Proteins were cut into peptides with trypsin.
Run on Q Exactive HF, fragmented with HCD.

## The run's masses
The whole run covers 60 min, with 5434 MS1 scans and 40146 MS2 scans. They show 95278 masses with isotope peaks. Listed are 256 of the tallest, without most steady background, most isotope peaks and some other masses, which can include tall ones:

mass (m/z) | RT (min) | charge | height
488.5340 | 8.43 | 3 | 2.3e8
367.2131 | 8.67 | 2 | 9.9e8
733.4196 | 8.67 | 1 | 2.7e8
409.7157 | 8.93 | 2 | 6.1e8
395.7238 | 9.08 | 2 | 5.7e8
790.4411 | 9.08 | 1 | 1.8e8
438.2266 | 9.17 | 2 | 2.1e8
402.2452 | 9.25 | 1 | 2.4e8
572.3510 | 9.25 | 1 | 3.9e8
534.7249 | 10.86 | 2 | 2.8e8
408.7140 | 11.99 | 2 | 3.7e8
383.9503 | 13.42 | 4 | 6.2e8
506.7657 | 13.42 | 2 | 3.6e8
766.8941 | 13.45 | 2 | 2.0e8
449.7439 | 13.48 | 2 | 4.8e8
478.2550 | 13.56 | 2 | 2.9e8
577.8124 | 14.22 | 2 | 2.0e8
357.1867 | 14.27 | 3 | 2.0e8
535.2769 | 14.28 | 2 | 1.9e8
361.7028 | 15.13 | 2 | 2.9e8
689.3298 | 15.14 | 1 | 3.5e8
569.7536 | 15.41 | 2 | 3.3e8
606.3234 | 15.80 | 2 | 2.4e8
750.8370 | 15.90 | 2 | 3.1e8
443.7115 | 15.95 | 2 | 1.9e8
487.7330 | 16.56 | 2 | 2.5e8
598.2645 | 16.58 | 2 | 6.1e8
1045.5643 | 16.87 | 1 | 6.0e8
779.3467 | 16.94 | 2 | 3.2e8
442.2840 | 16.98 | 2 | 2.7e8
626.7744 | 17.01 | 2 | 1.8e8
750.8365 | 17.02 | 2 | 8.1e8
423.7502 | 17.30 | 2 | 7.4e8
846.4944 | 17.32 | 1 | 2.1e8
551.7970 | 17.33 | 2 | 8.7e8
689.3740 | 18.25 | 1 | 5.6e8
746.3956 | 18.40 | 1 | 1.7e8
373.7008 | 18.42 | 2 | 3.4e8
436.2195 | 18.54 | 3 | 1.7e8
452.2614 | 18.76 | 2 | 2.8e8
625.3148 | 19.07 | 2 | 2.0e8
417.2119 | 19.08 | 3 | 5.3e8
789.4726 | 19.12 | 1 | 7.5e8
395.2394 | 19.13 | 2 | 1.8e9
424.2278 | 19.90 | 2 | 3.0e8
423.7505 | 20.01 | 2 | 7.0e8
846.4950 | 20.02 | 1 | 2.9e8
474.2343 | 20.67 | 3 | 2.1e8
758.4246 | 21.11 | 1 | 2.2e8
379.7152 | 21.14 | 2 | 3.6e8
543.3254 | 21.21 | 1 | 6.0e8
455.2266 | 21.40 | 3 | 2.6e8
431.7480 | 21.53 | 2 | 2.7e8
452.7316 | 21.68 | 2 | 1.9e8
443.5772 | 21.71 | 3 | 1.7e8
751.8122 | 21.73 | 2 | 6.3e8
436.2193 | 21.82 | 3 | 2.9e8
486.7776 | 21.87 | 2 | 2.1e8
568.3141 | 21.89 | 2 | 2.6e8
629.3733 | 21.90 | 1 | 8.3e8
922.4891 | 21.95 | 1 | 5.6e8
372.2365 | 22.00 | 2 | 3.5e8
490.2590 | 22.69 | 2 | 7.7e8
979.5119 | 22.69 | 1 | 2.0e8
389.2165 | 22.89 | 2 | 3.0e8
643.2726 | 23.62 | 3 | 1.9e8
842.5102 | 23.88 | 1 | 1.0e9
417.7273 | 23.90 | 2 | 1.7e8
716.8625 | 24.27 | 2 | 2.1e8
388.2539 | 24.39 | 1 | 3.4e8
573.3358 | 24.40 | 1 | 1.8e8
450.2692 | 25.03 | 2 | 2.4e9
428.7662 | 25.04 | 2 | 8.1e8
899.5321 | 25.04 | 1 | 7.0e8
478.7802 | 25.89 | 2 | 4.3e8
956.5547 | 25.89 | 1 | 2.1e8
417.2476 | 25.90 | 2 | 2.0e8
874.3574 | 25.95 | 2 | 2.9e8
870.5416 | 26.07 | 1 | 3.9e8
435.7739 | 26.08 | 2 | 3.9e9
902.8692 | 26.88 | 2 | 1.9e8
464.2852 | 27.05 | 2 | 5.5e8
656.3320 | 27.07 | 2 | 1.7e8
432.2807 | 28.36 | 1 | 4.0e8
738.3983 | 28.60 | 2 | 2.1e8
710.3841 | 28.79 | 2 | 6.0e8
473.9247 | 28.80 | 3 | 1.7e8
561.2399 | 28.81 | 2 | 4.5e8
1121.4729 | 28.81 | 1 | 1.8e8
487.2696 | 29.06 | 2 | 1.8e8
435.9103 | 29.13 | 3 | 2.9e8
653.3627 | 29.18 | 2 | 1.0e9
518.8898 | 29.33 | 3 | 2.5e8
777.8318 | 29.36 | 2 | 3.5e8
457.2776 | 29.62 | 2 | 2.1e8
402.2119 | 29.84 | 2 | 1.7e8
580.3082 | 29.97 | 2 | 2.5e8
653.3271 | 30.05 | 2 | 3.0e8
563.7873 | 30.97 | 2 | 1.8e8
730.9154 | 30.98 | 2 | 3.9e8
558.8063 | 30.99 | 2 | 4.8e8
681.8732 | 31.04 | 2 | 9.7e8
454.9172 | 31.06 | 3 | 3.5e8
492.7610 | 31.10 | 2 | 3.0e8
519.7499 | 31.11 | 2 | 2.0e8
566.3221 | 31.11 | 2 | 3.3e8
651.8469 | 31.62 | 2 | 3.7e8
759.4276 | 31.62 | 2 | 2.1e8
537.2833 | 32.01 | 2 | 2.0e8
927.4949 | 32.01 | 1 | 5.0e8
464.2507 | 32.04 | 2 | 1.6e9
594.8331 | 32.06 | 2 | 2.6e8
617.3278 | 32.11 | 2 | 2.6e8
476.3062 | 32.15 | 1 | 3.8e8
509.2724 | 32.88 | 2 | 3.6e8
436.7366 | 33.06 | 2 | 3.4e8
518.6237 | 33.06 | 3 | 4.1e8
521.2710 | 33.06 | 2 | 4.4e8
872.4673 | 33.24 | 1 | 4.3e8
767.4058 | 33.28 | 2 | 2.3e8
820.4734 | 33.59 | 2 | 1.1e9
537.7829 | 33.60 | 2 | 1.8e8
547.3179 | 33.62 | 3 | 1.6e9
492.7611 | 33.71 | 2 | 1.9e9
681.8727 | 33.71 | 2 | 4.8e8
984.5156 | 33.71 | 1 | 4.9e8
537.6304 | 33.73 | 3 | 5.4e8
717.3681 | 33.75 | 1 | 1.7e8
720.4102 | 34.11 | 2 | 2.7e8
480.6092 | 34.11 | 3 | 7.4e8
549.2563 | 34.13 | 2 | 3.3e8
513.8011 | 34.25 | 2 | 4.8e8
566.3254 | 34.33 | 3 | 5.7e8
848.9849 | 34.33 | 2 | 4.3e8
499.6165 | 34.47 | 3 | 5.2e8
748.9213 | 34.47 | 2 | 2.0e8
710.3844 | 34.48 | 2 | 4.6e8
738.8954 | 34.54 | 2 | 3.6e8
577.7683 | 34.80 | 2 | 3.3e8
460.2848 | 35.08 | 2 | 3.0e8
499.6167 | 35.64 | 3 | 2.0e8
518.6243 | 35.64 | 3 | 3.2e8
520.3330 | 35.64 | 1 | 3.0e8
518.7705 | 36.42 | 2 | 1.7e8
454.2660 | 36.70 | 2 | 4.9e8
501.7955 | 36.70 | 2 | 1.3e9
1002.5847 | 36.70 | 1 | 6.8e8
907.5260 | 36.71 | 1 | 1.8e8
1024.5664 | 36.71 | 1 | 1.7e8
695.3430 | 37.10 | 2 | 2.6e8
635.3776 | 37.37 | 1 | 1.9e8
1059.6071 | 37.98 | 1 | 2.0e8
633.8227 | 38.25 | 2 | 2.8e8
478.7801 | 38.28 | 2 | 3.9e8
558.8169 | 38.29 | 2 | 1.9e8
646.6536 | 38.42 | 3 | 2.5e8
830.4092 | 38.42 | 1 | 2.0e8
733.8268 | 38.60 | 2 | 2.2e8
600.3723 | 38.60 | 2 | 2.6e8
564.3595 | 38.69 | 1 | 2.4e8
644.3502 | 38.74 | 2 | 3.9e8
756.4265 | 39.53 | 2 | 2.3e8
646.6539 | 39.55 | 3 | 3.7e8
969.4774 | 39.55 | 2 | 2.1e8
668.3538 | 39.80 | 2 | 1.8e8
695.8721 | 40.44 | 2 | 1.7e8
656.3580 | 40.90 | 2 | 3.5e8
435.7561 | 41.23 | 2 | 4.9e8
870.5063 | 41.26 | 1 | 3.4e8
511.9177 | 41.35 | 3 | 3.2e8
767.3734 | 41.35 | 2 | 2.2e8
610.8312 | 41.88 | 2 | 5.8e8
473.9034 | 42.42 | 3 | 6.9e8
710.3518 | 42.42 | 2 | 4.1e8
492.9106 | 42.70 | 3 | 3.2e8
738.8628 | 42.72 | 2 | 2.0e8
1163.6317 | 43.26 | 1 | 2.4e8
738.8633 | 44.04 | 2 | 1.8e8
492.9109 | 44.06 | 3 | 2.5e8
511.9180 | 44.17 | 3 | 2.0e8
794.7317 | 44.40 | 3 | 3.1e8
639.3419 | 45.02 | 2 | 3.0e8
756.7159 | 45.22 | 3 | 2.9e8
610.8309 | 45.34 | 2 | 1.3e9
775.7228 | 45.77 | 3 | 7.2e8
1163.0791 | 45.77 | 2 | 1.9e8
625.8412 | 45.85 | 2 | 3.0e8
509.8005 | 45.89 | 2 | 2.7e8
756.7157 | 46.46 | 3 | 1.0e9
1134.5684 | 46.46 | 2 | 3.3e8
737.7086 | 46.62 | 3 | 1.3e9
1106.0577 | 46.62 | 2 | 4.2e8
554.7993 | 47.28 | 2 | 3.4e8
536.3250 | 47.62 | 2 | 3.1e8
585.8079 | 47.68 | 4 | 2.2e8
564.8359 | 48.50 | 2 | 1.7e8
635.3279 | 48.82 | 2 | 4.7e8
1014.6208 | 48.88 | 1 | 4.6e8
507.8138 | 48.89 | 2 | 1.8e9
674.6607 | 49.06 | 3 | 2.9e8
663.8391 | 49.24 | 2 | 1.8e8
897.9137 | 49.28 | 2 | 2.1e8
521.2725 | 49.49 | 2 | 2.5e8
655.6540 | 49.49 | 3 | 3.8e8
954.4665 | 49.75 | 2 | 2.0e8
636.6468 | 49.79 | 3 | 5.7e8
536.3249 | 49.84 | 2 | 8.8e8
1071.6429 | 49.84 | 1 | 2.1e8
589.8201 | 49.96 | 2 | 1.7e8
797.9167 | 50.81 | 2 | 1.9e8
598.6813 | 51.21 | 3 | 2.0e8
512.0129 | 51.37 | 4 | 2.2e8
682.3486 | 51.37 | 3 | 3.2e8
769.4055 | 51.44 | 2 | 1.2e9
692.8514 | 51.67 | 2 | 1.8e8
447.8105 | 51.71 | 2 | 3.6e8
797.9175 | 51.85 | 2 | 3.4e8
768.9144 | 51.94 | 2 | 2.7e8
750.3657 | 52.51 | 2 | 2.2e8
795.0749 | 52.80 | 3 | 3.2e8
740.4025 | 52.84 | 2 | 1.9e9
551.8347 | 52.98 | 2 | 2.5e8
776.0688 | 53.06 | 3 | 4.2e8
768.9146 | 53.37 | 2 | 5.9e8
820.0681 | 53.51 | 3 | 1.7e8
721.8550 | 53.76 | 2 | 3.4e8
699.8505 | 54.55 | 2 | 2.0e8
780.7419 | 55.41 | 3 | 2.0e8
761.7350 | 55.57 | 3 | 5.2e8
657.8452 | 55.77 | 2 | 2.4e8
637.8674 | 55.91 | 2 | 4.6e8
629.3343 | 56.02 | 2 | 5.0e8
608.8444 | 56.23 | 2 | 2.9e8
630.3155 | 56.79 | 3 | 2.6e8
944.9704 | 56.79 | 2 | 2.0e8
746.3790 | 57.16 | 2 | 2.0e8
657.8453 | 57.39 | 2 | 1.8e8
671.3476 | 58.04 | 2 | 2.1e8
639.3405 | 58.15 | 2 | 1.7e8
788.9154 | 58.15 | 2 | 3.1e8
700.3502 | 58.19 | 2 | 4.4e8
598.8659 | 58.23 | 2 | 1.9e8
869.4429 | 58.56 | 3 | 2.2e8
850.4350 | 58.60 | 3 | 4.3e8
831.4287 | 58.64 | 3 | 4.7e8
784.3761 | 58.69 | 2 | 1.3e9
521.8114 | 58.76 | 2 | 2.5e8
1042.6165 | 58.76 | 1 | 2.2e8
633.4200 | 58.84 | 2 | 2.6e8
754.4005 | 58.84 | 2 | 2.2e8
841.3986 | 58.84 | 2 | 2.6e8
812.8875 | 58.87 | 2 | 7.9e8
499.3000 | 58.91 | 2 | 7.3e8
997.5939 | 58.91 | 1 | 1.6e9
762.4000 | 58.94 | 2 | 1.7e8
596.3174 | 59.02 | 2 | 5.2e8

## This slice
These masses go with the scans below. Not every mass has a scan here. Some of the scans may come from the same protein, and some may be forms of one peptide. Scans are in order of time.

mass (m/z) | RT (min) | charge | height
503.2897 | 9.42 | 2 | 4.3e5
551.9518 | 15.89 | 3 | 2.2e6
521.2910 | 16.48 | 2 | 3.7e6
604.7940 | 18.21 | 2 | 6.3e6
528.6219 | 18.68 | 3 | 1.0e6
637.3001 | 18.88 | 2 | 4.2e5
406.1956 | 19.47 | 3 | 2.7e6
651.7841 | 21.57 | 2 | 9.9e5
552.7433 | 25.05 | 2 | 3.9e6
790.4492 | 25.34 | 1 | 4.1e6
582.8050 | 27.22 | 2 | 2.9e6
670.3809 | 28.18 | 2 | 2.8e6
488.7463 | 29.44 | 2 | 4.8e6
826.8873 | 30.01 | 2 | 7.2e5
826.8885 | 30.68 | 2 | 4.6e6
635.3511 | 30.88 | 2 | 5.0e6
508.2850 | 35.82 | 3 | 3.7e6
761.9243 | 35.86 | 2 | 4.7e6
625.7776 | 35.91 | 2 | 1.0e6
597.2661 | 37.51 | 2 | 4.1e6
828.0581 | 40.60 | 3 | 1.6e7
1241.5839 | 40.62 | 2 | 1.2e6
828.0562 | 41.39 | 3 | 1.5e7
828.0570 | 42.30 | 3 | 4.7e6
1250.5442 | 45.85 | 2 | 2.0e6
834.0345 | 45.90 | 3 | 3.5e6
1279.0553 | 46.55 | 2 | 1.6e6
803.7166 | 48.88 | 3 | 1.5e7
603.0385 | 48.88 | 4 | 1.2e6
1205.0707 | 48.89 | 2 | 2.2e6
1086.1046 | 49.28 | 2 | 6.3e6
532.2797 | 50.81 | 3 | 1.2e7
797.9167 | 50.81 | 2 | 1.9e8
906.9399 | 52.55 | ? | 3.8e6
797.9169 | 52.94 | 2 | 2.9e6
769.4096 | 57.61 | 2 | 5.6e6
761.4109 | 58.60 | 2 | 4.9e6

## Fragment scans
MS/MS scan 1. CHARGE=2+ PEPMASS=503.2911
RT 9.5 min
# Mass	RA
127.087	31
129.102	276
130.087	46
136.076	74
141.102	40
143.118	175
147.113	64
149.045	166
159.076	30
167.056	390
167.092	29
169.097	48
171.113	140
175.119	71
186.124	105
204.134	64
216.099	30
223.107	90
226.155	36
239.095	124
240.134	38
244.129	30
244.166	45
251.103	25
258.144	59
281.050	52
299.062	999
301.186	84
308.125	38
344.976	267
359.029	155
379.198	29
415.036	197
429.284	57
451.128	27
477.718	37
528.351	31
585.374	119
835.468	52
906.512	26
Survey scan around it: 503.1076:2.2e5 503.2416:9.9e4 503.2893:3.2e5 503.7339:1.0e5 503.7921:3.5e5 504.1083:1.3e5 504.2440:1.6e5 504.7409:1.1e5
Peak annotations: 129.102 is y1-H2O+ | 130.087 is y1-NH3+ | 136.076 is immonium Y | 143.118 is a2+ | 147.113 is y1+ | 171.113 is b2+ | 226.155 is y2-H2O+ | 240.134 is b3-H2O+ | 244.166 is y2+ | 258.144 is b3+ | 308.125 is internal-SYG | 429.284 is y3+ | 528.351 is y4+ | 585.374 is y5+ | 835.468 is y7+ | 906.512 is y8+
Best hit: VASYGVK[Carbamidomethyl]PK (0.75)

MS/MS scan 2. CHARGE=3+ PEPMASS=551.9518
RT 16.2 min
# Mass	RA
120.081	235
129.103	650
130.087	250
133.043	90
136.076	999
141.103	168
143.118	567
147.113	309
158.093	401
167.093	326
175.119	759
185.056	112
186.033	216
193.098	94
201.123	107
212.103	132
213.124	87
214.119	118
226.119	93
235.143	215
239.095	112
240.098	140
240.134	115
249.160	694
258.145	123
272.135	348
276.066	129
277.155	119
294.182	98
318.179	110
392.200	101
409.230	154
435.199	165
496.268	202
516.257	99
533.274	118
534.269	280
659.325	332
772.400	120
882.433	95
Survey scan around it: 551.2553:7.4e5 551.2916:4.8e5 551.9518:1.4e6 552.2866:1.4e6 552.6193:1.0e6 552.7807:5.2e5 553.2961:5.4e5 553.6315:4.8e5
Peak annotations: 136.076 is immonium Y | 158.093 is y1-NH3+ | 175.119 is y1+ | 392.200 is y3-NH3+ | 409.230 is y3+ | 496.268 is y4+ | 659.325 is y5+ | 772.400 is y6+ | 882.433 is b7+
Best hit: KPQEVNE[Carbamidomethyl]LYSPHR (0.20) or KPQE[Carbamidomethyl]VNELYSPHR (0.15)

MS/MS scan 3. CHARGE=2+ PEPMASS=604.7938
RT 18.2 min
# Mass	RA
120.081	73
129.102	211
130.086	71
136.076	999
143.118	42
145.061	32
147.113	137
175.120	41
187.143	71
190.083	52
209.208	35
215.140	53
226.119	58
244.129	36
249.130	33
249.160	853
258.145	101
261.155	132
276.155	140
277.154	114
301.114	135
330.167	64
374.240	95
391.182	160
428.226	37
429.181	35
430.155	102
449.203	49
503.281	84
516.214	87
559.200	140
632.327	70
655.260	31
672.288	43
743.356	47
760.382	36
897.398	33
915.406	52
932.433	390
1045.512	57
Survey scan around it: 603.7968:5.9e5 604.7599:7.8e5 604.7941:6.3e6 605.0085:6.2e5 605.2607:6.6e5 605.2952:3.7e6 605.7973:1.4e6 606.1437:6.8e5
Peak annotations: 129.102 is y1-H2O+ | 130.086 is y1-NH3+ | 136.076 is immonium Y | 147.113 is y1+ | 244.129 is y2-NH3+ | 249.160 is a2+ | 261.155 is y2+ | 277.154 is b2+ | 301.114 is internal-D[Carbamidomethyl]Q | 374.240 is y3+ | 430.155 is internal-D[Carbamidomethyl]QE | 449.203 is b3+ | 503.281 is y4+ | 559.200 is internal-D[Carbamidomethyl]QEE | 632.327 is y5+ | 743.356 is y6-NH3+ | 760.382 is y6+ | 915.406 is y7-NH3+ | 932.433 is y7+ | 1045.512 is y8+
Best hit: YID[Carbamidomethyl]QEELNK (0.90)

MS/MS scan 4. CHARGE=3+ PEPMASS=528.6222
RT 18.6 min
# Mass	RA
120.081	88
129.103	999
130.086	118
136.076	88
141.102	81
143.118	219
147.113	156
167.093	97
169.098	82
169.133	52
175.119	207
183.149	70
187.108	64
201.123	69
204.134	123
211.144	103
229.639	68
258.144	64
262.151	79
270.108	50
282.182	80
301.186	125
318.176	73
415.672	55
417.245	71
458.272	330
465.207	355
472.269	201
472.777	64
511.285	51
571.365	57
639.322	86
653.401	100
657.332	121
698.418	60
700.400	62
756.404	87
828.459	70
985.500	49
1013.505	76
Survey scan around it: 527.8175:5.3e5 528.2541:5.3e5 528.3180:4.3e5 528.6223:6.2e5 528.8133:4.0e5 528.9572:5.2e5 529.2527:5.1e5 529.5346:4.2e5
Peak annotations: 129.103 is a1+ | 169.098 is internal-SV-H2O | 175.119 is y1+ | 183.149 is internal-IP-CO | 187.108 is internal-SV | 211.144 is internal-IP | 229.639 is y4++ | 262.151 is y2+ | 458.272 is y4+ | 639.322 is b5-H2O+ | 657.332 is b5+ | 700.400 is y6+ | 756.404 is b6+ | 828.459 is y7+ | 985.500 is a8+ | 1013.505 is b8+
Best hit: [Carbamidomethyl]-VREQSVQEIPVSR (0.35) or VRE[Carbamidomethyl]QSVQEIPVSR (0.30)

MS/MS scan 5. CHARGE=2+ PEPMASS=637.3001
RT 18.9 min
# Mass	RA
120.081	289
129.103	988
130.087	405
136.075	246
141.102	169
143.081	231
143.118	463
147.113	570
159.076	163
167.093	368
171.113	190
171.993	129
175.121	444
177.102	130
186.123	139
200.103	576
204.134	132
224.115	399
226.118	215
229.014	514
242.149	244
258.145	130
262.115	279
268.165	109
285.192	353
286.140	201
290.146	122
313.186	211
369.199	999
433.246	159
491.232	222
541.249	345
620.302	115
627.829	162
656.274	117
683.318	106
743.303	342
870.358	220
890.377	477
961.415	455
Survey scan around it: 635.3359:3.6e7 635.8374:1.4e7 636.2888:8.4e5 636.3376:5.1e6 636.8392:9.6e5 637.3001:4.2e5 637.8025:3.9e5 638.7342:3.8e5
Peak annotations: 120.081 is immonium F | 143.081 is b2+ | 175.121 is y1+ | 200.103 is b3+ | 242.149 is internal-AGL | 285.192 is a4+ | 313.186 is b4+ | 369.199 is y2+ | 541.249 is y4+ | 656.274 is y5+ | 743.303 is y6+ | 890.377 is y7+ | 961.415 is y8+
Best hit: AAGLAFSDGDH[Carbamidomethyl]R (0.75)

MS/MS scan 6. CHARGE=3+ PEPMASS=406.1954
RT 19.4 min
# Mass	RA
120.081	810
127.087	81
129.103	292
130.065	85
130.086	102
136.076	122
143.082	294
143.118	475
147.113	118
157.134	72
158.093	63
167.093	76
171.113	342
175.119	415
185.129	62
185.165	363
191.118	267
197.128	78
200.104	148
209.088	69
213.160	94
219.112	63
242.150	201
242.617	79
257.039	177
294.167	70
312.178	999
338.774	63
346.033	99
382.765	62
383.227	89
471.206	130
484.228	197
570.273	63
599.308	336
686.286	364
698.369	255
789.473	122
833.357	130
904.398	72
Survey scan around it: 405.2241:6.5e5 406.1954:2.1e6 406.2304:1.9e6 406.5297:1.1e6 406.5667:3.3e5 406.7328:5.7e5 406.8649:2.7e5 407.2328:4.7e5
Peak annotations: 120.081 is immonium F | 143.082 is b2+ | 143.118 is internal-GL-CO | 157.134 is internal-LA-CO | 158.093 is y1-NH3+ | 171.113 is internal-GL | 175.119 is y1+ | 185.129 is internal-LA | 191.118 is internal-AF-CO | 200.104 is b3+ | 219.112 is internal-AF | 242.150 is internal-AGL | 242.617 is y4++ | 294.167 is y2-H2O+ | 312.178 is y2+ | 484.228 is y4+ | 686.286 is y6+ | 833.357 is y7+ | 904.398 is y8+
Best hit: AAGLAFSDGDHR (0.99)

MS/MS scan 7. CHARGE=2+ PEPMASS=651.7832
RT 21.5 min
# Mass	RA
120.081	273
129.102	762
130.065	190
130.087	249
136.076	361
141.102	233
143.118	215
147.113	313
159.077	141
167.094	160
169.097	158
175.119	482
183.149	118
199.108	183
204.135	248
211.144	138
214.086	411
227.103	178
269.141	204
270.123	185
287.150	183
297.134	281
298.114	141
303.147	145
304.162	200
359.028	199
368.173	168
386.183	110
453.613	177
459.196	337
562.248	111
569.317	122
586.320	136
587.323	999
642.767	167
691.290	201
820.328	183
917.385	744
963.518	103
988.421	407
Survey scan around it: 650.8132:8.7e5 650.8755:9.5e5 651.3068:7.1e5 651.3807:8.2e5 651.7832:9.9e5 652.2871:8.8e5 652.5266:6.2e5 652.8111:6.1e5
Peak annotations: 175.119 is y1+ | 287.150 is a2+ | 297.134 is b2-H2O+ | 304.162 is y2+ | 368.173 is b3-H2O+ | 386.183 is b3+ | 459.196 is y7++ | 562.248 is y4+ | 691.290 is y5+ | 820.328 is y6+ | 917.385 is y7+ | 988.421 is y8+
Best hit: QWAPEEEEER (0.99)

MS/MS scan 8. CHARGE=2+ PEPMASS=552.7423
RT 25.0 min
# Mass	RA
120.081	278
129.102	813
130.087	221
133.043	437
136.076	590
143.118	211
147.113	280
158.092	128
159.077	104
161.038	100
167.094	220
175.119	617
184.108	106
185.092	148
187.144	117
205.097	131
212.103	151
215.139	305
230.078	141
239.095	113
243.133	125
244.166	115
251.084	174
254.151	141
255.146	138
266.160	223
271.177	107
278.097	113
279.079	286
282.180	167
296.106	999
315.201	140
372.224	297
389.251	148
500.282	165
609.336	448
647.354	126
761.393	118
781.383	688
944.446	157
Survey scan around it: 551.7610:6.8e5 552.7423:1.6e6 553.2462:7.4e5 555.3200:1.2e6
Peak annotations: 133.043 is a1+ | 136.076 is immonium Y | 158.092 is y1-NH3+ | 175.119 is y1+ | 187.144 is internal-TL-CO | 215.139 is internal-TL | 230.078 is internal-D[Carbamidomethyl]G | 271.177 is y2-NH3+ | 296.106 is a2+ | 372.224 is y3-NH3+ | 389.251 is y3+ | 609.336 is y5+ | 781.383 is y6+ | 944.446 is y7+
Best hit: C[Carbamidomethyl]YD[Carbamidomethyl]GYTLR (0.75)

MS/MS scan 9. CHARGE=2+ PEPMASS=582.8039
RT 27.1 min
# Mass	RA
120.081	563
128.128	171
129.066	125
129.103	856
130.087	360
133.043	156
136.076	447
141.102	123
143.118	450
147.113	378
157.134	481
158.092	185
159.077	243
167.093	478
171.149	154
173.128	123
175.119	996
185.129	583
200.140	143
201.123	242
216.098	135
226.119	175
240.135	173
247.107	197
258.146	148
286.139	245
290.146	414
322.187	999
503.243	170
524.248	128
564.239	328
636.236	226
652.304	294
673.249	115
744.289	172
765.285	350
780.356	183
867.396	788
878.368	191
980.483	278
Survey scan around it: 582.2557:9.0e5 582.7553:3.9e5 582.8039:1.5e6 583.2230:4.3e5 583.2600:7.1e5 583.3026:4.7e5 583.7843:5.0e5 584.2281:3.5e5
Peak annotations: 120.081 is immonium F | 157.134 is a2+ | 158.092 is y1-NH3+ | 173.128 is internal-IS-CO | 175.119 is y1+ | 185.129 is b2+ | 201.123 is internal-IS | 216.098 is internal-SQ | 322.187 is y2+ | 524.248 is y4+ | 652.304 is y5+ | 780.356 is y6+ | 867.396 is y7+ | 980.483 is y8+
Best hit: LAISQQSDFR (0.99)

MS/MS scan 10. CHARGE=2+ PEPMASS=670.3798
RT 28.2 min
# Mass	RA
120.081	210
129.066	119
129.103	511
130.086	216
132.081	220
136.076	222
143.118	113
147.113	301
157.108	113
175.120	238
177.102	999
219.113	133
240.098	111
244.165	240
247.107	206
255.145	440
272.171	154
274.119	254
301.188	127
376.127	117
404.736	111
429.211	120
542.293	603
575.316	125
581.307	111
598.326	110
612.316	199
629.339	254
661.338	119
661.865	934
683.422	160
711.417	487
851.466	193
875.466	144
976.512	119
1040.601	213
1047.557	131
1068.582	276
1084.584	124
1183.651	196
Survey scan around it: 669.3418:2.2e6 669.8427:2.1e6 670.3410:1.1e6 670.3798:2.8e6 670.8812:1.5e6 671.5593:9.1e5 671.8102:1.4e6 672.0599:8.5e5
Peak annotations: 136.076 is immonium Y | 157.108 is y1-H2O+ | 175.120 is y1+ | 255.145 is y2-NH3+ | 272.171 is y2+ | 404.736 is b7++ | 581.307 is b5-NH3+ | 598.326 is b5+ | 612.316 is y5-NH3+ | 629.339 is y5+ | 661.865 is precursor-NH3++ | 683.422 is a6+ | 711.417 is b6+ | 1068.582 is b9+ | 1084.584 is y9+ | 1183.651 is y10+
Best hit: RVD[Carbamidomethyl]AVIPPYPR (0.70)

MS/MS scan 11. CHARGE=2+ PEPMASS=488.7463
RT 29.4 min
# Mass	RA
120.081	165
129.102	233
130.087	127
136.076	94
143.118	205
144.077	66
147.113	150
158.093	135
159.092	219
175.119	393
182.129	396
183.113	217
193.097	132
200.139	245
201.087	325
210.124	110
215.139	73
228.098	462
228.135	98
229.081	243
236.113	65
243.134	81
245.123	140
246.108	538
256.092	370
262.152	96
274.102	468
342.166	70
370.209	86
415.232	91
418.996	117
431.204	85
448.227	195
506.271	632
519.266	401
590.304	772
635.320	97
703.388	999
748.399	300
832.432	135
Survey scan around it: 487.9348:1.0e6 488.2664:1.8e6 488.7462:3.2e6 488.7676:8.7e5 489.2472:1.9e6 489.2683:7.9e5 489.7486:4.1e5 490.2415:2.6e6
Peak annotations: 158.093 is y1-NH3+ | 159.092 is immonium W | 175.119 is y1+ | 215.139 is internal-EL-CO | 243.134 is internal-EL | 245.123 is y2-NH3+ | 246.108 is a2+ | 256.092 is b2-H2O+ | 262.152 is y2+ | 274.102 is b2+ | 431.204 is y3-NH3+ | 448.227 is y3+ | 519.266 is y4+ | 590.304 is y5+ | 703.388 is y6+ | 832.432 is y7+
Best hit: [Carbamidomethyl]-SELAAWSR (0.85)

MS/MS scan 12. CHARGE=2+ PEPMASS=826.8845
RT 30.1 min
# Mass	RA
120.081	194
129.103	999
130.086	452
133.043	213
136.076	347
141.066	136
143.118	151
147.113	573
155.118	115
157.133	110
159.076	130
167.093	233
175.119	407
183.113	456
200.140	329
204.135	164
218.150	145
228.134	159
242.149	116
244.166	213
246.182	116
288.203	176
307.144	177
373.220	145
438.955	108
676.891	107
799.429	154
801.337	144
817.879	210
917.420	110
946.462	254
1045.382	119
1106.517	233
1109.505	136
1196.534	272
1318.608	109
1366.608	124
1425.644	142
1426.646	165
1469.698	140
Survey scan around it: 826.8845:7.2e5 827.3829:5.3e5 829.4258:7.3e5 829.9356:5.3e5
Peak annotations: 136.076 is immonium Y | 175.119 is y1+ | 200.140 is a2+ | 228.134 is b2+ | 373.220 is y3+ | 817.879 is precursor-H2O++ | 1109.505 is y8+ | 1196.534 is y9+ | 1425.644 is y11+ | 1426.646 is y11+ isotope
Best hit: QVTQSYWD[Carbamidomethyl]TNPTR (0.35)

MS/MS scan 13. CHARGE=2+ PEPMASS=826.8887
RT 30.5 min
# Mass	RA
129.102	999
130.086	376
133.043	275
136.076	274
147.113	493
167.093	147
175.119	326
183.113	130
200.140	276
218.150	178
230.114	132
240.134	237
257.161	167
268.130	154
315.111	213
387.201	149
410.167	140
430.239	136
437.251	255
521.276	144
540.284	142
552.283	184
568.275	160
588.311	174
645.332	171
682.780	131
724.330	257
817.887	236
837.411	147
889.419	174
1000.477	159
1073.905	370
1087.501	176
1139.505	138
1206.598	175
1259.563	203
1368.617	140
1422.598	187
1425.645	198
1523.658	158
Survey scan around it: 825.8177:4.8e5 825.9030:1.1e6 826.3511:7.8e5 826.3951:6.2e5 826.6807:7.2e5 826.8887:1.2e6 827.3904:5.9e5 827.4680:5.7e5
Peak annotations: nothing assigned
Best hit: not identified

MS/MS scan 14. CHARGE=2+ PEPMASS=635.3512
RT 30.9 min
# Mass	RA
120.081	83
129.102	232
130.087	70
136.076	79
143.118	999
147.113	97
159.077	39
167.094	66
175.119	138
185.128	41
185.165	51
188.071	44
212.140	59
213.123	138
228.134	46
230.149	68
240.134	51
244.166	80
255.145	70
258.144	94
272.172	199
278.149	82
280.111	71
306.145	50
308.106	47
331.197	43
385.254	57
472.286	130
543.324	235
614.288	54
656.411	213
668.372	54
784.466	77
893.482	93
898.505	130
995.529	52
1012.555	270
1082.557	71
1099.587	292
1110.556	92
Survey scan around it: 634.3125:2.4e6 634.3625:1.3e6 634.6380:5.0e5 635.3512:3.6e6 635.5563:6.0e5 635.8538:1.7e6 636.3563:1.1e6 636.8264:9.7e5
Peak annotations: 143.118 is a1+ | 159.077 is internal-AS | 175.119 is y1+ | 185.128 is internal-LA | 230.149 is a2+ | 240.134 is b2-H2O+ | 255.145 is y2-NH3+ | 258.144 is b2+ | 272.172 is y2+ | 385.254 is y3+ | 472.286 is y4+ | 543.324 is y5+ | 614.288 is b5+ | 656.411 is y6+ | 784.466 is y7+ | 898.505 is y8+ | 995.529 is y9-NH3+ | 1012.555 is y9+ | 1082.557 is y10-NH3+ | 1099.587 is y10+
Best hit: [Carbamidomethyl]-LSNNQLASLPR (0.85)

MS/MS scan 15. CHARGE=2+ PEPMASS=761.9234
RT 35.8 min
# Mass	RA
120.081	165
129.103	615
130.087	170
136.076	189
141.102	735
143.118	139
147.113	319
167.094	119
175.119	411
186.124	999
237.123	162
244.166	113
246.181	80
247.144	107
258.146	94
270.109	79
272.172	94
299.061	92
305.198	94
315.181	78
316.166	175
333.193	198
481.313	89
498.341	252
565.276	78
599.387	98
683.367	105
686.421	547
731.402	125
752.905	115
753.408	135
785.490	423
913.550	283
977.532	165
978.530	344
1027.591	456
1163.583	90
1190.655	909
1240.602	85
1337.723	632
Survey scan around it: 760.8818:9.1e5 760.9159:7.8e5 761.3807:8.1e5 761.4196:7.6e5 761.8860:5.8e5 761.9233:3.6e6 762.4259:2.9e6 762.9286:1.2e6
Peak annotations: 120.081 is immonium F | 136.076 is immonium Y | 175.119 is y1+ | 186.124 is b1+ | 305.198 is a2+ | 315.181 is b2-H2O+ | 316.166 is b2-NH3+ | 333.193 is b2+ | 481.313 is y4-NH3+ | 498.341 is y4+ | 599.387 is y5+ | 686.421 is y6+ | 753.408 is precursor-NH3++ | 785.490 is y7+ | 913.550 is y8+ | 1027.591 is y9+ | 1190.655 is y10+ | 1337.723 is y11+
Best hit: [Carbamidomethyl]-KFYNQVSTPLLR (0.85) or K[Carbamidomethyl]FYNQVSTPLLR (0.05)

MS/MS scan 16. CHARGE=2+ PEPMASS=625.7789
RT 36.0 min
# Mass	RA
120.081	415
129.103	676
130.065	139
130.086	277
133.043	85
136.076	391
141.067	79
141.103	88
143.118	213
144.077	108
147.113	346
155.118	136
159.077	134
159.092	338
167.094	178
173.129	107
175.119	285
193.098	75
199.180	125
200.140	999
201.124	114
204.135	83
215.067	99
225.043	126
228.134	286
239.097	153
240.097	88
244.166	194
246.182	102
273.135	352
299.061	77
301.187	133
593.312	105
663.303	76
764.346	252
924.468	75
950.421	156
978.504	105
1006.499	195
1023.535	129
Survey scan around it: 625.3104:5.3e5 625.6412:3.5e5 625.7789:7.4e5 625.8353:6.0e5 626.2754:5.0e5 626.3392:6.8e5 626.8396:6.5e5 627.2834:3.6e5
Peak annotations: 129.103 is y1-H2O+ | 130.086 is y1-NH3+ | 147.113 is y1+ | 159.092 is immonium W | 273.135 is a2+ | 663.303 is y6+ | 764.346 is y7+ | 950.421 is y8+
Best hit: NWWTD[Carbamidomethyl]SGAEK (0.20) or NWWTDSGAE[Carbamidomethyl]K (0.20)

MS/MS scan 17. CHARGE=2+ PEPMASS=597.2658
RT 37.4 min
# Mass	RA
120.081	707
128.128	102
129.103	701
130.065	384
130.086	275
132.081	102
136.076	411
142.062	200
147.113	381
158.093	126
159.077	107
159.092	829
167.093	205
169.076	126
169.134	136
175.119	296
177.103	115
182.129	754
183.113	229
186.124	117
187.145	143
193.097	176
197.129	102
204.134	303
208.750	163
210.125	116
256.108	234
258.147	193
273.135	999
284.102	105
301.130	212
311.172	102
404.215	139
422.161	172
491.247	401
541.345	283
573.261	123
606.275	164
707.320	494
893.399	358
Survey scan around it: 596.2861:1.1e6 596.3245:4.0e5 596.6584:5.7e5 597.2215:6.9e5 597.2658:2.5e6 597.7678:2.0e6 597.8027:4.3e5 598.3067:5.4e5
Peak annotations: 129.103 is y1-H2O+ | 130.086 is y1-NH3+ | 147.113 is y1+ | 159.092 is immonium W | 258.147 is y2-H2O+ | 273.135 is a2+ | 284.102 is b2-NH3+ | 301.130 is b2+ | 404.215 is y4+ | 491.247 is y5+ | 606.275 is y6+ | 707.320 is y7+ | 893.399 is y8+
Best hit: NWWTDSGAEK (0.99)

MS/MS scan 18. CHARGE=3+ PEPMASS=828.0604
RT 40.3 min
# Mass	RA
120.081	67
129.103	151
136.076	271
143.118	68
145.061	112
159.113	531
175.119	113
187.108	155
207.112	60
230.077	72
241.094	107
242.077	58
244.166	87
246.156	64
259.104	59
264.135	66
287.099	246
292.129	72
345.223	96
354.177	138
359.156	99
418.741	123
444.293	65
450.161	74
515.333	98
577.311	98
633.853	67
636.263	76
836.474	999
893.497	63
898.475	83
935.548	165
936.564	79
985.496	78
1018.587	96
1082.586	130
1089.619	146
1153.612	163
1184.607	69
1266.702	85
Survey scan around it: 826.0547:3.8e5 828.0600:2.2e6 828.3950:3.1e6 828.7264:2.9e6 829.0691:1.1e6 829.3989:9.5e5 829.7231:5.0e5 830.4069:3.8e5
Peak annotations: 136.076 is immonium Y | 159.113 is a2+ | 175.119 is y1+ | 187.108 is b2+ | 246.156 is y2+ | 259.104 is internal-D[Carbamidomethyl]N-CO | 264.135 is internal-YQ-CO | 287.099 is internal-D[Carbamidomethyl]N | 292.129 is internal-YQ | 345.223 is y3+ | 359.156 is b3+ | 418.741 is y8++ | 444.293 is y4+ | 450.161 is internal-D[Carbamidomethyl]NY | 515.333 is y5+ | 577.311 is y11++ | 633.853 is y12++ | 636.263 is b5+ | 836.474 is y8+ | 935.548 is y9+ | 1082.586 is y10+ | 1089.619 is y11-CH4SO+ | 1153.612 is y11+ | 1266.702 is y12+
Best hit: SVD[Carbamidomethyl]NYQEC[Carbamidomethyl]YLAM[Oxidation]VPSHAVVAR (0.55) or [Carbamidomethyl]-SVDNYQEC[Carbamidomethyl]YLAM[Oxidation]VPSHAVVAR (0.15)

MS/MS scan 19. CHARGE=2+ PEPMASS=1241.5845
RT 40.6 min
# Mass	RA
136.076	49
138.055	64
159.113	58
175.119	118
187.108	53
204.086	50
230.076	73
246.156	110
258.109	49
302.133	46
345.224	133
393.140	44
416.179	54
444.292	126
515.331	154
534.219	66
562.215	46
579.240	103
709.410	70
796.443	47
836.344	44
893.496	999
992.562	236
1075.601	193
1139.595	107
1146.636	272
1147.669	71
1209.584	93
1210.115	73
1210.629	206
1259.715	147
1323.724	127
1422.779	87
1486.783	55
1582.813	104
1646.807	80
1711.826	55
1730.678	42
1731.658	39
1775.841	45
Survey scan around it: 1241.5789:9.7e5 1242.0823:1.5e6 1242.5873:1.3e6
Peak annotations: 136.076 is immonium Y | 159.113 is a2+ | 175.119 is y1+ | 187.108 is b2+ | 230.076 is internal-DN | 246.156 is y2+ | 258.109 is internal-QE | 302.133 is b3+ | 345.224 is y3+ | 393.140 is internal-DNY | 416.179 is b4+ | 444.292 is y4+ | 515.331 is y5+ | 562.215 is b5-NH3+ | 579.240 is b5+ | 709.410 is y6+ | 796.443 is y7+ | 836.344 is b7+ | 893.496 is y8+ | 992.562 is y9+ | 1075.601 is y10-CH4SO+ | 1139.595 is y10+ | 1146.636 is y11-CH4SO+ | 1209.584 is precursor-CH4SO++ | 1210.629 is y11+ | 1259.715 is y12-CH4SO+ | 1323.724 is y12+ | 1422.779 is y13-CH4SO+ | 1486.783 is y13+ | 1582.813 is y14-CH4SO+ | 1646.807 is y14+ | 1775.841 is y15+
Best hit: SVDNYQEC[Carbamidomethyl]YLAM[Oxidation]VPSH[Carbamidomethyl]AVVAR (0.90)

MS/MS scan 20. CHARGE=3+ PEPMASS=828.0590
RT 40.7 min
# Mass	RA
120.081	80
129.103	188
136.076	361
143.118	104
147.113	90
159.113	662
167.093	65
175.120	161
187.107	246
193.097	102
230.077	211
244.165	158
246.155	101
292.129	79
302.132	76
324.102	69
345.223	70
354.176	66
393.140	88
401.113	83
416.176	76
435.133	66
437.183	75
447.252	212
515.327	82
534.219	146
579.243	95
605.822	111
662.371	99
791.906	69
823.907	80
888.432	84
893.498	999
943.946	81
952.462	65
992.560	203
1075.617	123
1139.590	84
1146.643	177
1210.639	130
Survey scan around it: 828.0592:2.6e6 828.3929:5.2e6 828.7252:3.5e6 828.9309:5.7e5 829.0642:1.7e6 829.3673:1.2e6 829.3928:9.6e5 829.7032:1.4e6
Same neutral mass as scan 19, at another charge and at about the same time. Shared peaks include that scan's y1+, y2+, y3+, y5+, y8+, y9+, y10+ and y11+.
Peak annotations: 136.076 is immonium Y | 159.113 is a2+ | 175.120 is y1+ | 187.107 is b2+ | 230.077 is internal-DN | 246.155 is y2+ | 292.129 is internal-YQ | 302.132 is b3+ | 324.102 is internal-C[Carbamidomethyl]Y | 345.223 is y3+ | 393.140 is internal-DNY | 416.176 is b4+ | 437.183 is internal-C[Carbamidomethyl]YL | 447.252 is y8++ | 515.327 is y5+ | 579.243 is b5+ | 605.822 is y11++ | 662.371 is y12++ | 791.906 is y14-CH4SO++ | 823.907 is y14++ | 888.432 is y15++ | 893.498 is y8+ | 943.946 is y16-NH3++ | 952.462 is y16++ | 992.560 is y9+ | 1139.590 is y10+ | 1146.643 is y11-CH4SO+ | 1210.639 is y11+
Best hit: SVDNYQEC[Carbamidomethyl]YLAM[Oxidation]VPSH[Carbamidomethyl]AVVAR (0.70)

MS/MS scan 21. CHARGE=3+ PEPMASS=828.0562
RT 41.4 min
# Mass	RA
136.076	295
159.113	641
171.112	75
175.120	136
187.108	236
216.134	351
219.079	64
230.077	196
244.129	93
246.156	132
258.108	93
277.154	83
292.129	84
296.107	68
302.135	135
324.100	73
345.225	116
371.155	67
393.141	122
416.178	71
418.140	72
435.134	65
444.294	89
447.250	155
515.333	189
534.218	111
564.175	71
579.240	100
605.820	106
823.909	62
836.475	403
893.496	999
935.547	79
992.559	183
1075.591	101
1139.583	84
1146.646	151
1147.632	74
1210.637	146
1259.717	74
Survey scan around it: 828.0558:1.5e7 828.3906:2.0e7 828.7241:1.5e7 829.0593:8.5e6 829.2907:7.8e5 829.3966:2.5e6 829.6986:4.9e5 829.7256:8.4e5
The same neutral mass as scan 19, at another charge. The peaks in common include scan 19's y1+, y2+, y3+, y4+, y5+, y8+, y9+ and y11+.
Peak annotations: 136.076 is immonium Y | 159.113 is a2+ | 171.112 is internal-AV | 175.120 is y1+ | 187.108 is b2+ | 219.079 is internal-AM[Oxidation] | 230.077 is internal-DN | 246.156 is y2+ | 258.108 is internal-QE | 277.154 is internal-YL | 292.129 is internal-YQ | 296.107 is internal-C[Carbamidomethyl]Y-CO | 302.135 is b3+ | 324.100 is internal-C[Carbamidomethyl]Y | 345.225 is y3+ | 393.141 is internal-DNY | 416.178 is b4+ | 418.140 is internal-QEC[Carbamidomethyl] | 444.294 is y4+ | 447.250 is y8++ | 515.333 is y5+ | 579.240 is b5+ | 605.820 is y11++ | 823.909 is y14++ | 893.496 is y8+ | 992.559 is y9+ | 1146.646 is y11-CH4SO+ | 1210.637 is y11+ | 1259.717 is y12-CH4SO+
Best hit: SVDNYQEC[Carbamidomethyl]YLAM[Oxidation]VPSH[Carbamidomethyl]AVVAR (0.70)

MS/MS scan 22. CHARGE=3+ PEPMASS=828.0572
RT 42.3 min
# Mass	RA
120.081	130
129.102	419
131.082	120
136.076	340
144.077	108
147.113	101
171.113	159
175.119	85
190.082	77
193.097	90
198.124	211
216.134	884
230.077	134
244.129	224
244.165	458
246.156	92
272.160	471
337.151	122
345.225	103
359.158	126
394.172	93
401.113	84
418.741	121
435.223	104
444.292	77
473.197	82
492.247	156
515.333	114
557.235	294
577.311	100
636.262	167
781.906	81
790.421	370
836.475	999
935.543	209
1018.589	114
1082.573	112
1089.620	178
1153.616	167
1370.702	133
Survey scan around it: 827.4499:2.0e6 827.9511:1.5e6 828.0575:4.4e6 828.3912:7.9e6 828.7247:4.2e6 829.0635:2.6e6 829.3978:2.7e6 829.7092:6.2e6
Same neutral mass as scan 19, in a different charge state, but 2 min later. A modification may sit on another residue here, which would move the fragments between the two sites. Recurring here: scan 19's y1+, y2+, y3+, y4+ and y5+.
Peak annotations: 136.076 is immonium Y | 171.113 is internal-AV | 175.119 is y1+ | 216.134 is a2+ | 230.077 is internal-DN | 244.129 is b2+ | 246.156 is y2+ | 345.225 is y3+ | 359.158 is b3+ | 418.741 is y8++ | 444.292 is y4+ | 473.197 is b4+ | 515.333 is y5+ | 577.311 is y11++ | 636.262 is b5+ | 836.475 is y8+ | 935.543 is y9+ | 1082.573 is y10+ | 1089.620 is y11-CH4SO+ | 1153.616 is y11+
Best hit: [Carbamidomethyl]-SVDNYQEC[Carbamidomethyl]YLAM[Oxidation]VPSHAVVAR (0.70)

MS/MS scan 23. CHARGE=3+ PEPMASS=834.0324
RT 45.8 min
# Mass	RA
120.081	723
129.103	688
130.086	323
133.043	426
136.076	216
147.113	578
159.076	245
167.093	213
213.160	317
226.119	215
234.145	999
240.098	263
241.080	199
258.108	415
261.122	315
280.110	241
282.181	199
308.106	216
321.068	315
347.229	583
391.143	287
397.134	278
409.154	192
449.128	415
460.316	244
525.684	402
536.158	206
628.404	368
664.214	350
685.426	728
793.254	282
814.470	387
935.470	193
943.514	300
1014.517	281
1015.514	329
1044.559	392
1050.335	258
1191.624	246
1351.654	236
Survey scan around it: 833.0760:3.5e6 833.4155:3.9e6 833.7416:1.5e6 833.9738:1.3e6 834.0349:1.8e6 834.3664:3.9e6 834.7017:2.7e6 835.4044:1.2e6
Peak annotations: 120.081 is immonium F | 129.103 is y1-H2O+ | 130.086 is y1-NH3+ | 133.043 is a1+ | 147.113 is y1+ | 226.119 is internal-GPA | 234.145 is y2+ | 240.098 is internal-QE-H2O | 258.108 is internal-QE | 280.110 is internal-C[Carbamidomethyl]F-CO | 282.181 is internal-PAL | 308.106 is internal-C[Carbamidomethyl]F | 321.068 is b2+ | 347.229 is y3+ | 391.143 is internal-C[Carbamidomethyl]FT-H2O | 409.154 is internal-C[Carbamidomethyl]FT | 449.128 is b3+ | 460.316 is y4+ | 536.158 is b4+ | 628.404 is y6+ | 664.214 is b5+ | 685.426 is y7+ | 793.254 is b6+ | 814.470 is y8+ | 943.514 is y9+ | 1044.559 is y10+ | 1191.624 is y11+ | 1351.654 is y12+
Best hit: C[Carbamidomethyl]C[Carbamidomethyl]QSQEQEVC[Carbamidomethyl]FTEEGPALISK (0.99)

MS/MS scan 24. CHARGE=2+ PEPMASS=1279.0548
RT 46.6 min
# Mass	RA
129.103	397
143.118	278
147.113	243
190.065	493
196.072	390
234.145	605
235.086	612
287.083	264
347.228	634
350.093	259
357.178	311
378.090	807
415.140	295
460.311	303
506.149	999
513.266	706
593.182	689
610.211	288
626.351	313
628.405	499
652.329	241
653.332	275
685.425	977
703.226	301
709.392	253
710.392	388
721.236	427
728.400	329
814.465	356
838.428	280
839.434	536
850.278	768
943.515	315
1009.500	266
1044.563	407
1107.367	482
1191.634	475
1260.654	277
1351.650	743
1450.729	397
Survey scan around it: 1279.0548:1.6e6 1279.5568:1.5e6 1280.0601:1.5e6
Compared with scan 23, this peptide measures about 57.02 Da heavier. Shared peaks include scan 23's y4+, y6+, y7+, y8+, y9+, y10+, y11+ and y12+. Shifted by that mass: scan 23's b2+ to 378.090, b3+ to 506.149, b4+ to 593.182, b5+ to 721.236, b6+ to 850.278.
Peak annotations: 129.103 is y1-H2O+ | 147.113 is y1+ | 190.065 is a1+ | 234.145 is y2+ | 347.228 is y3+ | 350.093 is a2+ | 357.178 is internal-QEV | 378.090 is b2+ | 460.311 is y4+ | 506.149 is b3+ | 593.182 is b4+ | 628.405 is y6+ | 685.425 is y7+ | 703.226 is b5-H2O+ | 721.236 is b5+ | 814.465 is y8+ | 850.278 is b6+ | 943.515 is y9+ | 1044.563 is y10+ | 1107.367 is b8+ | 1191.634 is y11+ | 1351.650 is y12+ | 1450.729 is y13+
Best hit: [Carbamidomethyl]-C[Carbamidomethyl]C[Carbamidomethyl]QSQEQEVC[Carbamidomethyl]FTEEGPALISK (0.90)

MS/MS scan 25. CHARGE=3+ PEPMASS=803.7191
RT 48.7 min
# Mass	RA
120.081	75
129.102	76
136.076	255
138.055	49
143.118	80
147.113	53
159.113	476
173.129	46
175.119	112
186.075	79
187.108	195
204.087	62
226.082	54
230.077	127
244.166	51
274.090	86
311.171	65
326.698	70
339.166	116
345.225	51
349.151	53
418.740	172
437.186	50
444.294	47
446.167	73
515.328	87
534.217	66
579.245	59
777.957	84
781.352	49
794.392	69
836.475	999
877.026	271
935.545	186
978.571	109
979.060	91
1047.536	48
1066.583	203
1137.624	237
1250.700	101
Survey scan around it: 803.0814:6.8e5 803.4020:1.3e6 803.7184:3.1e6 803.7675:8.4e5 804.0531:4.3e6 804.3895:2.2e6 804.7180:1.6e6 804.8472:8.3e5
Relative to scan 19, this peptide measures about 73.02 Da lighter. Shared peaks include scan 19's b2+, b5+, y1+, y3+, y4+ and y5+. Shifted by that mass: scan 19's y10+ to 1066.583, y11+ to 1137.624, y12+ to 1250.700.
Peak annotations: 136.076 is immonium Y | 159.113 is a2+ | 175.119 is y1+ | 187.108 is b2+ | 230.077 is internal-DN | 326.698 is y6++ | 345.225 is y3+ | 418.740 is y8++ | 437.186 is internal-C[Carbamidomethyl]YL | 444.294 is y4+ | 515.328 is y5+ | 579.245 is b5+ | 836.475 is y8+ | 935.545 is y9+ | 1066.583 is y10+ | 1137.624 is y11+ | 1250.700 is y12+
Best hit: SVDNYQEC[Carbamidomethyl]YLAMVPSHAVVAR (0.99)

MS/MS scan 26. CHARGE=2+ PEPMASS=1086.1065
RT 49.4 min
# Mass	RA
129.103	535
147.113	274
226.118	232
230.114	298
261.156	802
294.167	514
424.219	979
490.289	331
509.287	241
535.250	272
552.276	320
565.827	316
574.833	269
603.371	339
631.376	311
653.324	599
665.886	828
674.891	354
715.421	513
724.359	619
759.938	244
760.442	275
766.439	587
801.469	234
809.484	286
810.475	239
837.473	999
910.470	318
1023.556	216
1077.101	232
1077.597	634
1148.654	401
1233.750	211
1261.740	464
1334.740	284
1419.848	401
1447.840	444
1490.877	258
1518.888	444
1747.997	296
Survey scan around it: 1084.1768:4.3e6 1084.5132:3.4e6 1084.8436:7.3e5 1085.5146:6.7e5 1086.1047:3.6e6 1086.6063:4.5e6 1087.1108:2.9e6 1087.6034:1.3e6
Peak annotations: 129.103 is y1-H2O+ | 147.113 is y1+ | 230.114 is internal-TQ | 261.156 is y2+ | 294.167 is b2+ | 424.219 is y3+ | 490.289 is b4+ | 509.287 is b9-H2O++ | 535.250 is y4-NH3+ | 552.276 is y4+ | 565.827 is b10-H2O++ | 574.833 is b10++ | 603.371 is b5+ | 631.376 is b11++ | 653.324 is y5+ | 665.886 is b12-H2O++ | 674.891 is b12++ | 715.421 is b13-H2O++ | 724.359 is y6+ | 759.938 is b14++ | 760.442 is b14++ isotope | 766.439 is b6+ | 801.469 is b15-H2O++ | 809.484 is a7+ | 810.475 is b15++ | 837.473 is b7+ | 910.470 is y8+ | 1023.556 is y9+ | 1077.101 is precursor-H2O++ | 1077.597 is precursor-NH3++ | 1148.654 is b10+ | 1233.750 is a11+ | 1261.740 is b11+ | 1334.740 is y12+ | 1419.848 is a13+ | 1447.840 is b13+ | 1490.877 is a14+ | 1518.888 is b14+ | 1747.997 is b16+
Best hit: RHPVLYAPTILSVATQYNK (0.75)

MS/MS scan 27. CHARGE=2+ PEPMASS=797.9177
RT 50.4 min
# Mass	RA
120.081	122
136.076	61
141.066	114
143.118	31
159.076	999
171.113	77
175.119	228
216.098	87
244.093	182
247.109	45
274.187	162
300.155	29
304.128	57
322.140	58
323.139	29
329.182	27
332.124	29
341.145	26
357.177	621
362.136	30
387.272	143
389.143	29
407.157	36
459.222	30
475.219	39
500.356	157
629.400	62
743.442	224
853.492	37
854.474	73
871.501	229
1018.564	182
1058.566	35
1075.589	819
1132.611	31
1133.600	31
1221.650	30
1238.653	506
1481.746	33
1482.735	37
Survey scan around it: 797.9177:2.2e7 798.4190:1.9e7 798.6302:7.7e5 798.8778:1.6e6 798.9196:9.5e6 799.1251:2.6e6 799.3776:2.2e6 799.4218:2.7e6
Peak annotations: 120.081 is immonium F | 136.076 is immonium Y | 143.118 is a2+ | 171.113 is b2+ | 175.119 is y1+ | 216.098 is internal-GE[Carbamidomethyl]-CO | 244.093 is internal-GE[Carbamidomethyl] | 274.187 is y2+ | 329.182 is a3+ | 357.177 is b3+ | 387.272 is y3+ | 389.143 is internal-GE[Carbamidomethyl]Y-H2O | 407.157 is internal-GE[Carbamidomethyl]Y | 500.356 is y4+ | 629.400 is y5+ | 743.442 is y6+ | 853.492 is y7-H2O+ | 854.474 is y7-NH3+ | 871.501 is y7+ | 1018.564 is y8+ | 1058.566 is y9-NH3+ | 1075.589 is y9+ | 1238.653 is y10+ | 1481.746 is y12+
Best hit: LGE[Carbamidomethyl]YGFQNELIVR (0.75) or [Carbamidomethyl]-LGEYGFQNELIVR (0.15)

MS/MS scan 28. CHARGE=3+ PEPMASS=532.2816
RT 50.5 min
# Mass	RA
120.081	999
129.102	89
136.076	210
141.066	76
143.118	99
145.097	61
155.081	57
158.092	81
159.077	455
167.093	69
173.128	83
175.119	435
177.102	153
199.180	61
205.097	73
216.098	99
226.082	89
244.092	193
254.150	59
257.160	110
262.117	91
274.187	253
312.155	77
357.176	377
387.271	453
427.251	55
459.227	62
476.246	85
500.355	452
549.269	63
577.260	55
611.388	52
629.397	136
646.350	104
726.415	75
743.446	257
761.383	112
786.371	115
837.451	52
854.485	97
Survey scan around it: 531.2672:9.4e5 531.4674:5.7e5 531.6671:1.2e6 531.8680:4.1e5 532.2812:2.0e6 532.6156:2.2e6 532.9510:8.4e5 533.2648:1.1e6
Peak annotations: 120.081 is immonium F | 136.076 is immonium Y | 143.118 is a1+ | 158.092 is y1-NH3+ | 175.119 is y1+ | 177.102 is internal-GF-CO | 205.097 is internal-GF | 216.098 is internal-NE-CO | 226.082 is internal-NE-H2O | 244.092 is internal-NE | 257.160 is y2-NH3+ | 274.187 is y2+ | 357.176 is b3+ | 387.271 is y3+ | 427.251 is y7-H2O++ | 500.355 is y4+ | 549.269 is a5+ | 577.260 is b5+ | 611.388 is y5-H2O+ | 629.397 is y5+ | 726.415 is y6-NH3+ | 743.446 is y6+
Best hit: [Carbamidomethyl]-LGEYGFQNELIVR (0.70)

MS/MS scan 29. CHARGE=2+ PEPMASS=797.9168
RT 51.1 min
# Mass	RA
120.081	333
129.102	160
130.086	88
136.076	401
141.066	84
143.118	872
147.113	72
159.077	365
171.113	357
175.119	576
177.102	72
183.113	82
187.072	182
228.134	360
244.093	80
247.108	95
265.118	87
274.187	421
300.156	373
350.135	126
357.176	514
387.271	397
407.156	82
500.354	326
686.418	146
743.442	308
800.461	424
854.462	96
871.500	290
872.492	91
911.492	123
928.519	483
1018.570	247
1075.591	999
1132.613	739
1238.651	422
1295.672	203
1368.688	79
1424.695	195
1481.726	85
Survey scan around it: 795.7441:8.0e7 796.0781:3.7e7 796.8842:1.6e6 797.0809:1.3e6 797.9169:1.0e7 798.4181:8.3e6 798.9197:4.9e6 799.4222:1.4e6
Peak annotations: 120.081 is immonium F | 136.076 is immonium Y | 143.118 is a2+ | 159.077 is internal-GE-CO | 171.113 is b2+ | 175.119 is y1+ | 187.072 is internal-GE | 274.187 is y2+ | 300.156 is b3+ | 350.135 is internal-GEY | 387.271 is y3+ | 407.156 is internal-GEYG | 500.354 is y4+ | 686.418 is y5+ | 800.461 is y6+ | 911.492 is y7-NH3+ | 928.519 is y7+ | 1075.591 is y8+ | 1132.613 is y9+ | 1295.672 is y10+ | 1481.726 is y12+
Best hit: LGEYGFQNE[Carbamidomethyl]LIVR (0.70)

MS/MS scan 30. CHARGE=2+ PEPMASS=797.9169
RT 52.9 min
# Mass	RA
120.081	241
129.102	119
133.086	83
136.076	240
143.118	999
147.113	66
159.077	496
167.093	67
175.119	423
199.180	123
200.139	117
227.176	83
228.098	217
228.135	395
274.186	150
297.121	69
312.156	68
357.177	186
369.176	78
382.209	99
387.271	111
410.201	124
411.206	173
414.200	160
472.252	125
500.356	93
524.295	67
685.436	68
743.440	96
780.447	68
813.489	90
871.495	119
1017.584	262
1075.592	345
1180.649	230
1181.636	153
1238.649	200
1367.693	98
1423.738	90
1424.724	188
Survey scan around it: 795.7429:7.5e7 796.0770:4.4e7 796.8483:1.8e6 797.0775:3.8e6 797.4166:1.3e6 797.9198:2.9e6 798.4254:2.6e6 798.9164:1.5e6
Peak annotations: 120.081 is immonium F | 136.076 is immonium Y | 143.118 is a1+ | 175.119 is y1+ | 199.180 is internal-LI-CO | 200.139 is a2+ | 227.176 is internal-LI | 228.135 is b2+ | 274.186 is y2+ | 357.177 is b3+ | 387.271 is y3+ | 500.356 is y4+ | 743.440 is y6+ | 871.495 is y7+ | 1075.592 is y9+ | 1238.649 is y10+ | 1367.693 is y11+ | 1424.724 is y12+
Best hit: [Carbamidomethyl]-LGEYGFQNELIVR (0.85)

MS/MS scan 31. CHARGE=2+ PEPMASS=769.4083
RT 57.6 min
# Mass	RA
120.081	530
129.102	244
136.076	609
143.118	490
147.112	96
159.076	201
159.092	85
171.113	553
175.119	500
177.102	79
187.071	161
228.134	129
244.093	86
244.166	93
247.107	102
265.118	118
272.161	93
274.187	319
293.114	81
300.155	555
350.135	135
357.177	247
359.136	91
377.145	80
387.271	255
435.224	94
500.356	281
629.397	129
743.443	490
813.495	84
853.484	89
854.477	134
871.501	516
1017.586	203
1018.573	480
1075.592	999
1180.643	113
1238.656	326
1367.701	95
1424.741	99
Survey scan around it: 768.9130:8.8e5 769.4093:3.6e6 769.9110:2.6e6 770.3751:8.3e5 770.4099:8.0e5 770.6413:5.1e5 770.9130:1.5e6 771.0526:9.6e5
Against scan 30, the neutral mass is about 57.02 Da lighter. Recurring here: scan 30's y2+, y3+, y4+, y6+, y7+, y9+, y10+ and y11+. Shifted by that mass: that scan's b2+ to 171.113, b3+ to 300.155.
Peak annotations: 120.081 is immonium F | 136.076 is immonium Y | 143.118 is a2+ | 159.076 is internal-GE-CO | 171.113 is b2+ | 175.119 is y1+ | 187.071 is internal-GE | 244.093 is internal-NE | 265.118 is internal-EY-CO | 272.161 is a3+ | 274.187 is y2+ | 293.114 is internal-EY | 300.155 is b3+ | 350.135 is internal-GEY | 357.177 is internal-NEL | 387.271 is y3+ | 500.356 is y4+ | 629.397 is y5+ | 743.443 is y6+ | 853.484 is y7-H2O+ | 854.477 is y7-NH3+ | 871.501 is y7+ | 1018.573 is y8+ | 1075.592 is y9+ | 1238.656 is y10+ | 1367.701 is y11+
Best hit: LGEYGFQNELIVR (0.99)

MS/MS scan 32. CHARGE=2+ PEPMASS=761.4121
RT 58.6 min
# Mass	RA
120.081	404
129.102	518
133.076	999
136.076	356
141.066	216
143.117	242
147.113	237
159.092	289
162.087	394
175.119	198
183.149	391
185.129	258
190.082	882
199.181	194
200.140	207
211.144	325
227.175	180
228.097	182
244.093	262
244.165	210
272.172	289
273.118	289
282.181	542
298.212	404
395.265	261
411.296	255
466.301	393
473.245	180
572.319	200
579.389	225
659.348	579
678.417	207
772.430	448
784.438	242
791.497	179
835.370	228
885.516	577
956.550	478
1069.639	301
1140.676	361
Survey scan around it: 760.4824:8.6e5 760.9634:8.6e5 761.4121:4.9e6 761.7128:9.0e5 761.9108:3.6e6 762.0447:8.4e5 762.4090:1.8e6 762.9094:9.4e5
Peak annotations: 120.081 is immonium F | 129.102 is y1-H2O+ | 147.113 is y1+ | 159.092 is immonium W | 273.118 is b2+ | 678.417 is y6+ | 791.497 is y7+
Best hit: [Carbamidomethyl]-SQGNTWLTAFVLK (0.40)

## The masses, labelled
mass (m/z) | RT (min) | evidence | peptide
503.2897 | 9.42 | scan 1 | VASYGVK[Carbamidomethyl]PK (uncertain)
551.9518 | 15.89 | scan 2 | KPQEVNE[Carbamidomethyl]LYSPHR (only a guess)
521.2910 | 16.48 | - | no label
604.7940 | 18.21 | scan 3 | YID[Carbamidomethyl]QEELNK
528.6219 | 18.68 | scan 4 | [Carbamidomethyl]-VREQSVQEIPVSR (only a guess)
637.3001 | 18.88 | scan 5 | AAGLAFSDGDH[Carbamidomethyl]R (uncertain)
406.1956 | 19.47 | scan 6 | AAGLAFSDGDHR
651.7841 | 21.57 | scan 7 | QWAPEEEEER
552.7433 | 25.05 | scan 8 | C[Carbamidomethyl]YD[Carbamidomethyl]GYTLR (uncertain)
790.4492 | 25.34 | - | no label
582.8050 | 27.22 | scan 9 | LAISQQSDFR
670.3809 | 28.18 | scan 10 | RVD[Carbamidomethyl]AVIPPYPR (uncertain)
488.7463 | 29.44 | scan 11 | [Carbamidomethyl]-SELAAWSR
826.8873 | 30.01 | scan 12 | QVTQSYWD[Carbamidomethyl]TNPTR (only a guess)
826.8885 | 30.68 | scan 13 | no label
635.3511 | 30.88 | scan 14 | [Carbamidomethyl]-LSNNQLASLPR
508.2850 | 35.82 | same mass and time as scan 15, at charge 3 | [Carbamidomethyl]-KFYNQVSTPLLR (site uncertain)
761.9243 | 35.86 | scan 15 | [Carbamidomethyl]-KFYNQVSTPLLR (site uncertain)
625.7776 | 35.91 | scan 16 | NWWTD[Carbamidomethyl]SGAEK (only a guess)
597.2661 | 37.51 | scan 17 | NWWTDSGAEK
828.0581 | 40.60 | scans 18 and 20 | SVDNYQEC[Carbamidomethyl]YLAM[Oxidation]VPSH[Carbamidomethyl]AVVAR (uncertain)
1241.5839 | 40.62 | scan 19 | SVDNYQEC[Carbamidomethyl]YLAM[Oxidation]VPSH[Carbamidomethyl]AVVAR
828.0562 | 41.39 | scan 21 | SVDNYQEC[Carbamidomethyl]YLAM[Oxidation]VPSH[Carbamidomethyl]AVVAR (uncertain)
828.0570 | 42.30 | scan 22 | [Carbamidomethyl]-SVDNYQEC[Carbamidomethyl]YLAM[Oxidation]VPSHAVVAR (uncertain)
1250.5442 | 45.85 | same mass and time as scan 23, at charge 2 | C[Carbamidomethyl]C[Carbamidomethyl]QSQEQEVC[Carbamidomethyl]FTEEGPALISK
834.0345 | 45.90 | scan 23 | C[Carbamidomethyl]C[Carbamidomethyl]QSQEQEVC[Carbamidomethyl]FTEEGPALISK
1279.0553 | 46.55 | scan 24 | [Carbamidomethyl]-C[Carbamidomethyl]C[Carbamidomethyl]QSQEQEVC[Carbamidomethyl]FTEEGPALISK
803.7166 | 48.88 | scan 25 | SVDNYQEC[Carbamidomethyl]YLAMVPSHAVVAR
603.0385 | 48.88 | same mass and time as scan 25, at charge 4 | SVDNYQEC[Carbamidomethyl]YLAMVPSHAVVAR
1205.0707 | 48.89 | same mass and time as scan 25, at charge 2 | SVDNYQEC[Carbamidomethyl]YLAMVPSHAVVAR
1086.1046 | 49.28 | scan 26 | RHPVLYAPTILSVATQYNK (uncertain)
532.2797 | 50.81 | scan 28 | [Carbamidomethyl]-LGEYGFQNELIVR (uncertain)
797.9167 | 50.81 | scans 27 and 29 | LGE[Carbamidomethyl]YGFQNELIVR (site uncertain)
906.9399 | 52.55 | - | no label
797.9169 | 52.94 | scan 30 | [Carbamidomethyl]-LGEYGFQNELIVR
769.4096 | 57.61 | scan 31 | LGEYGFQNELIVR
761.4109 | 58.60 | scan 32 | [Carbamidomethyl]-SQGNTWLTAFVLK (only a guess)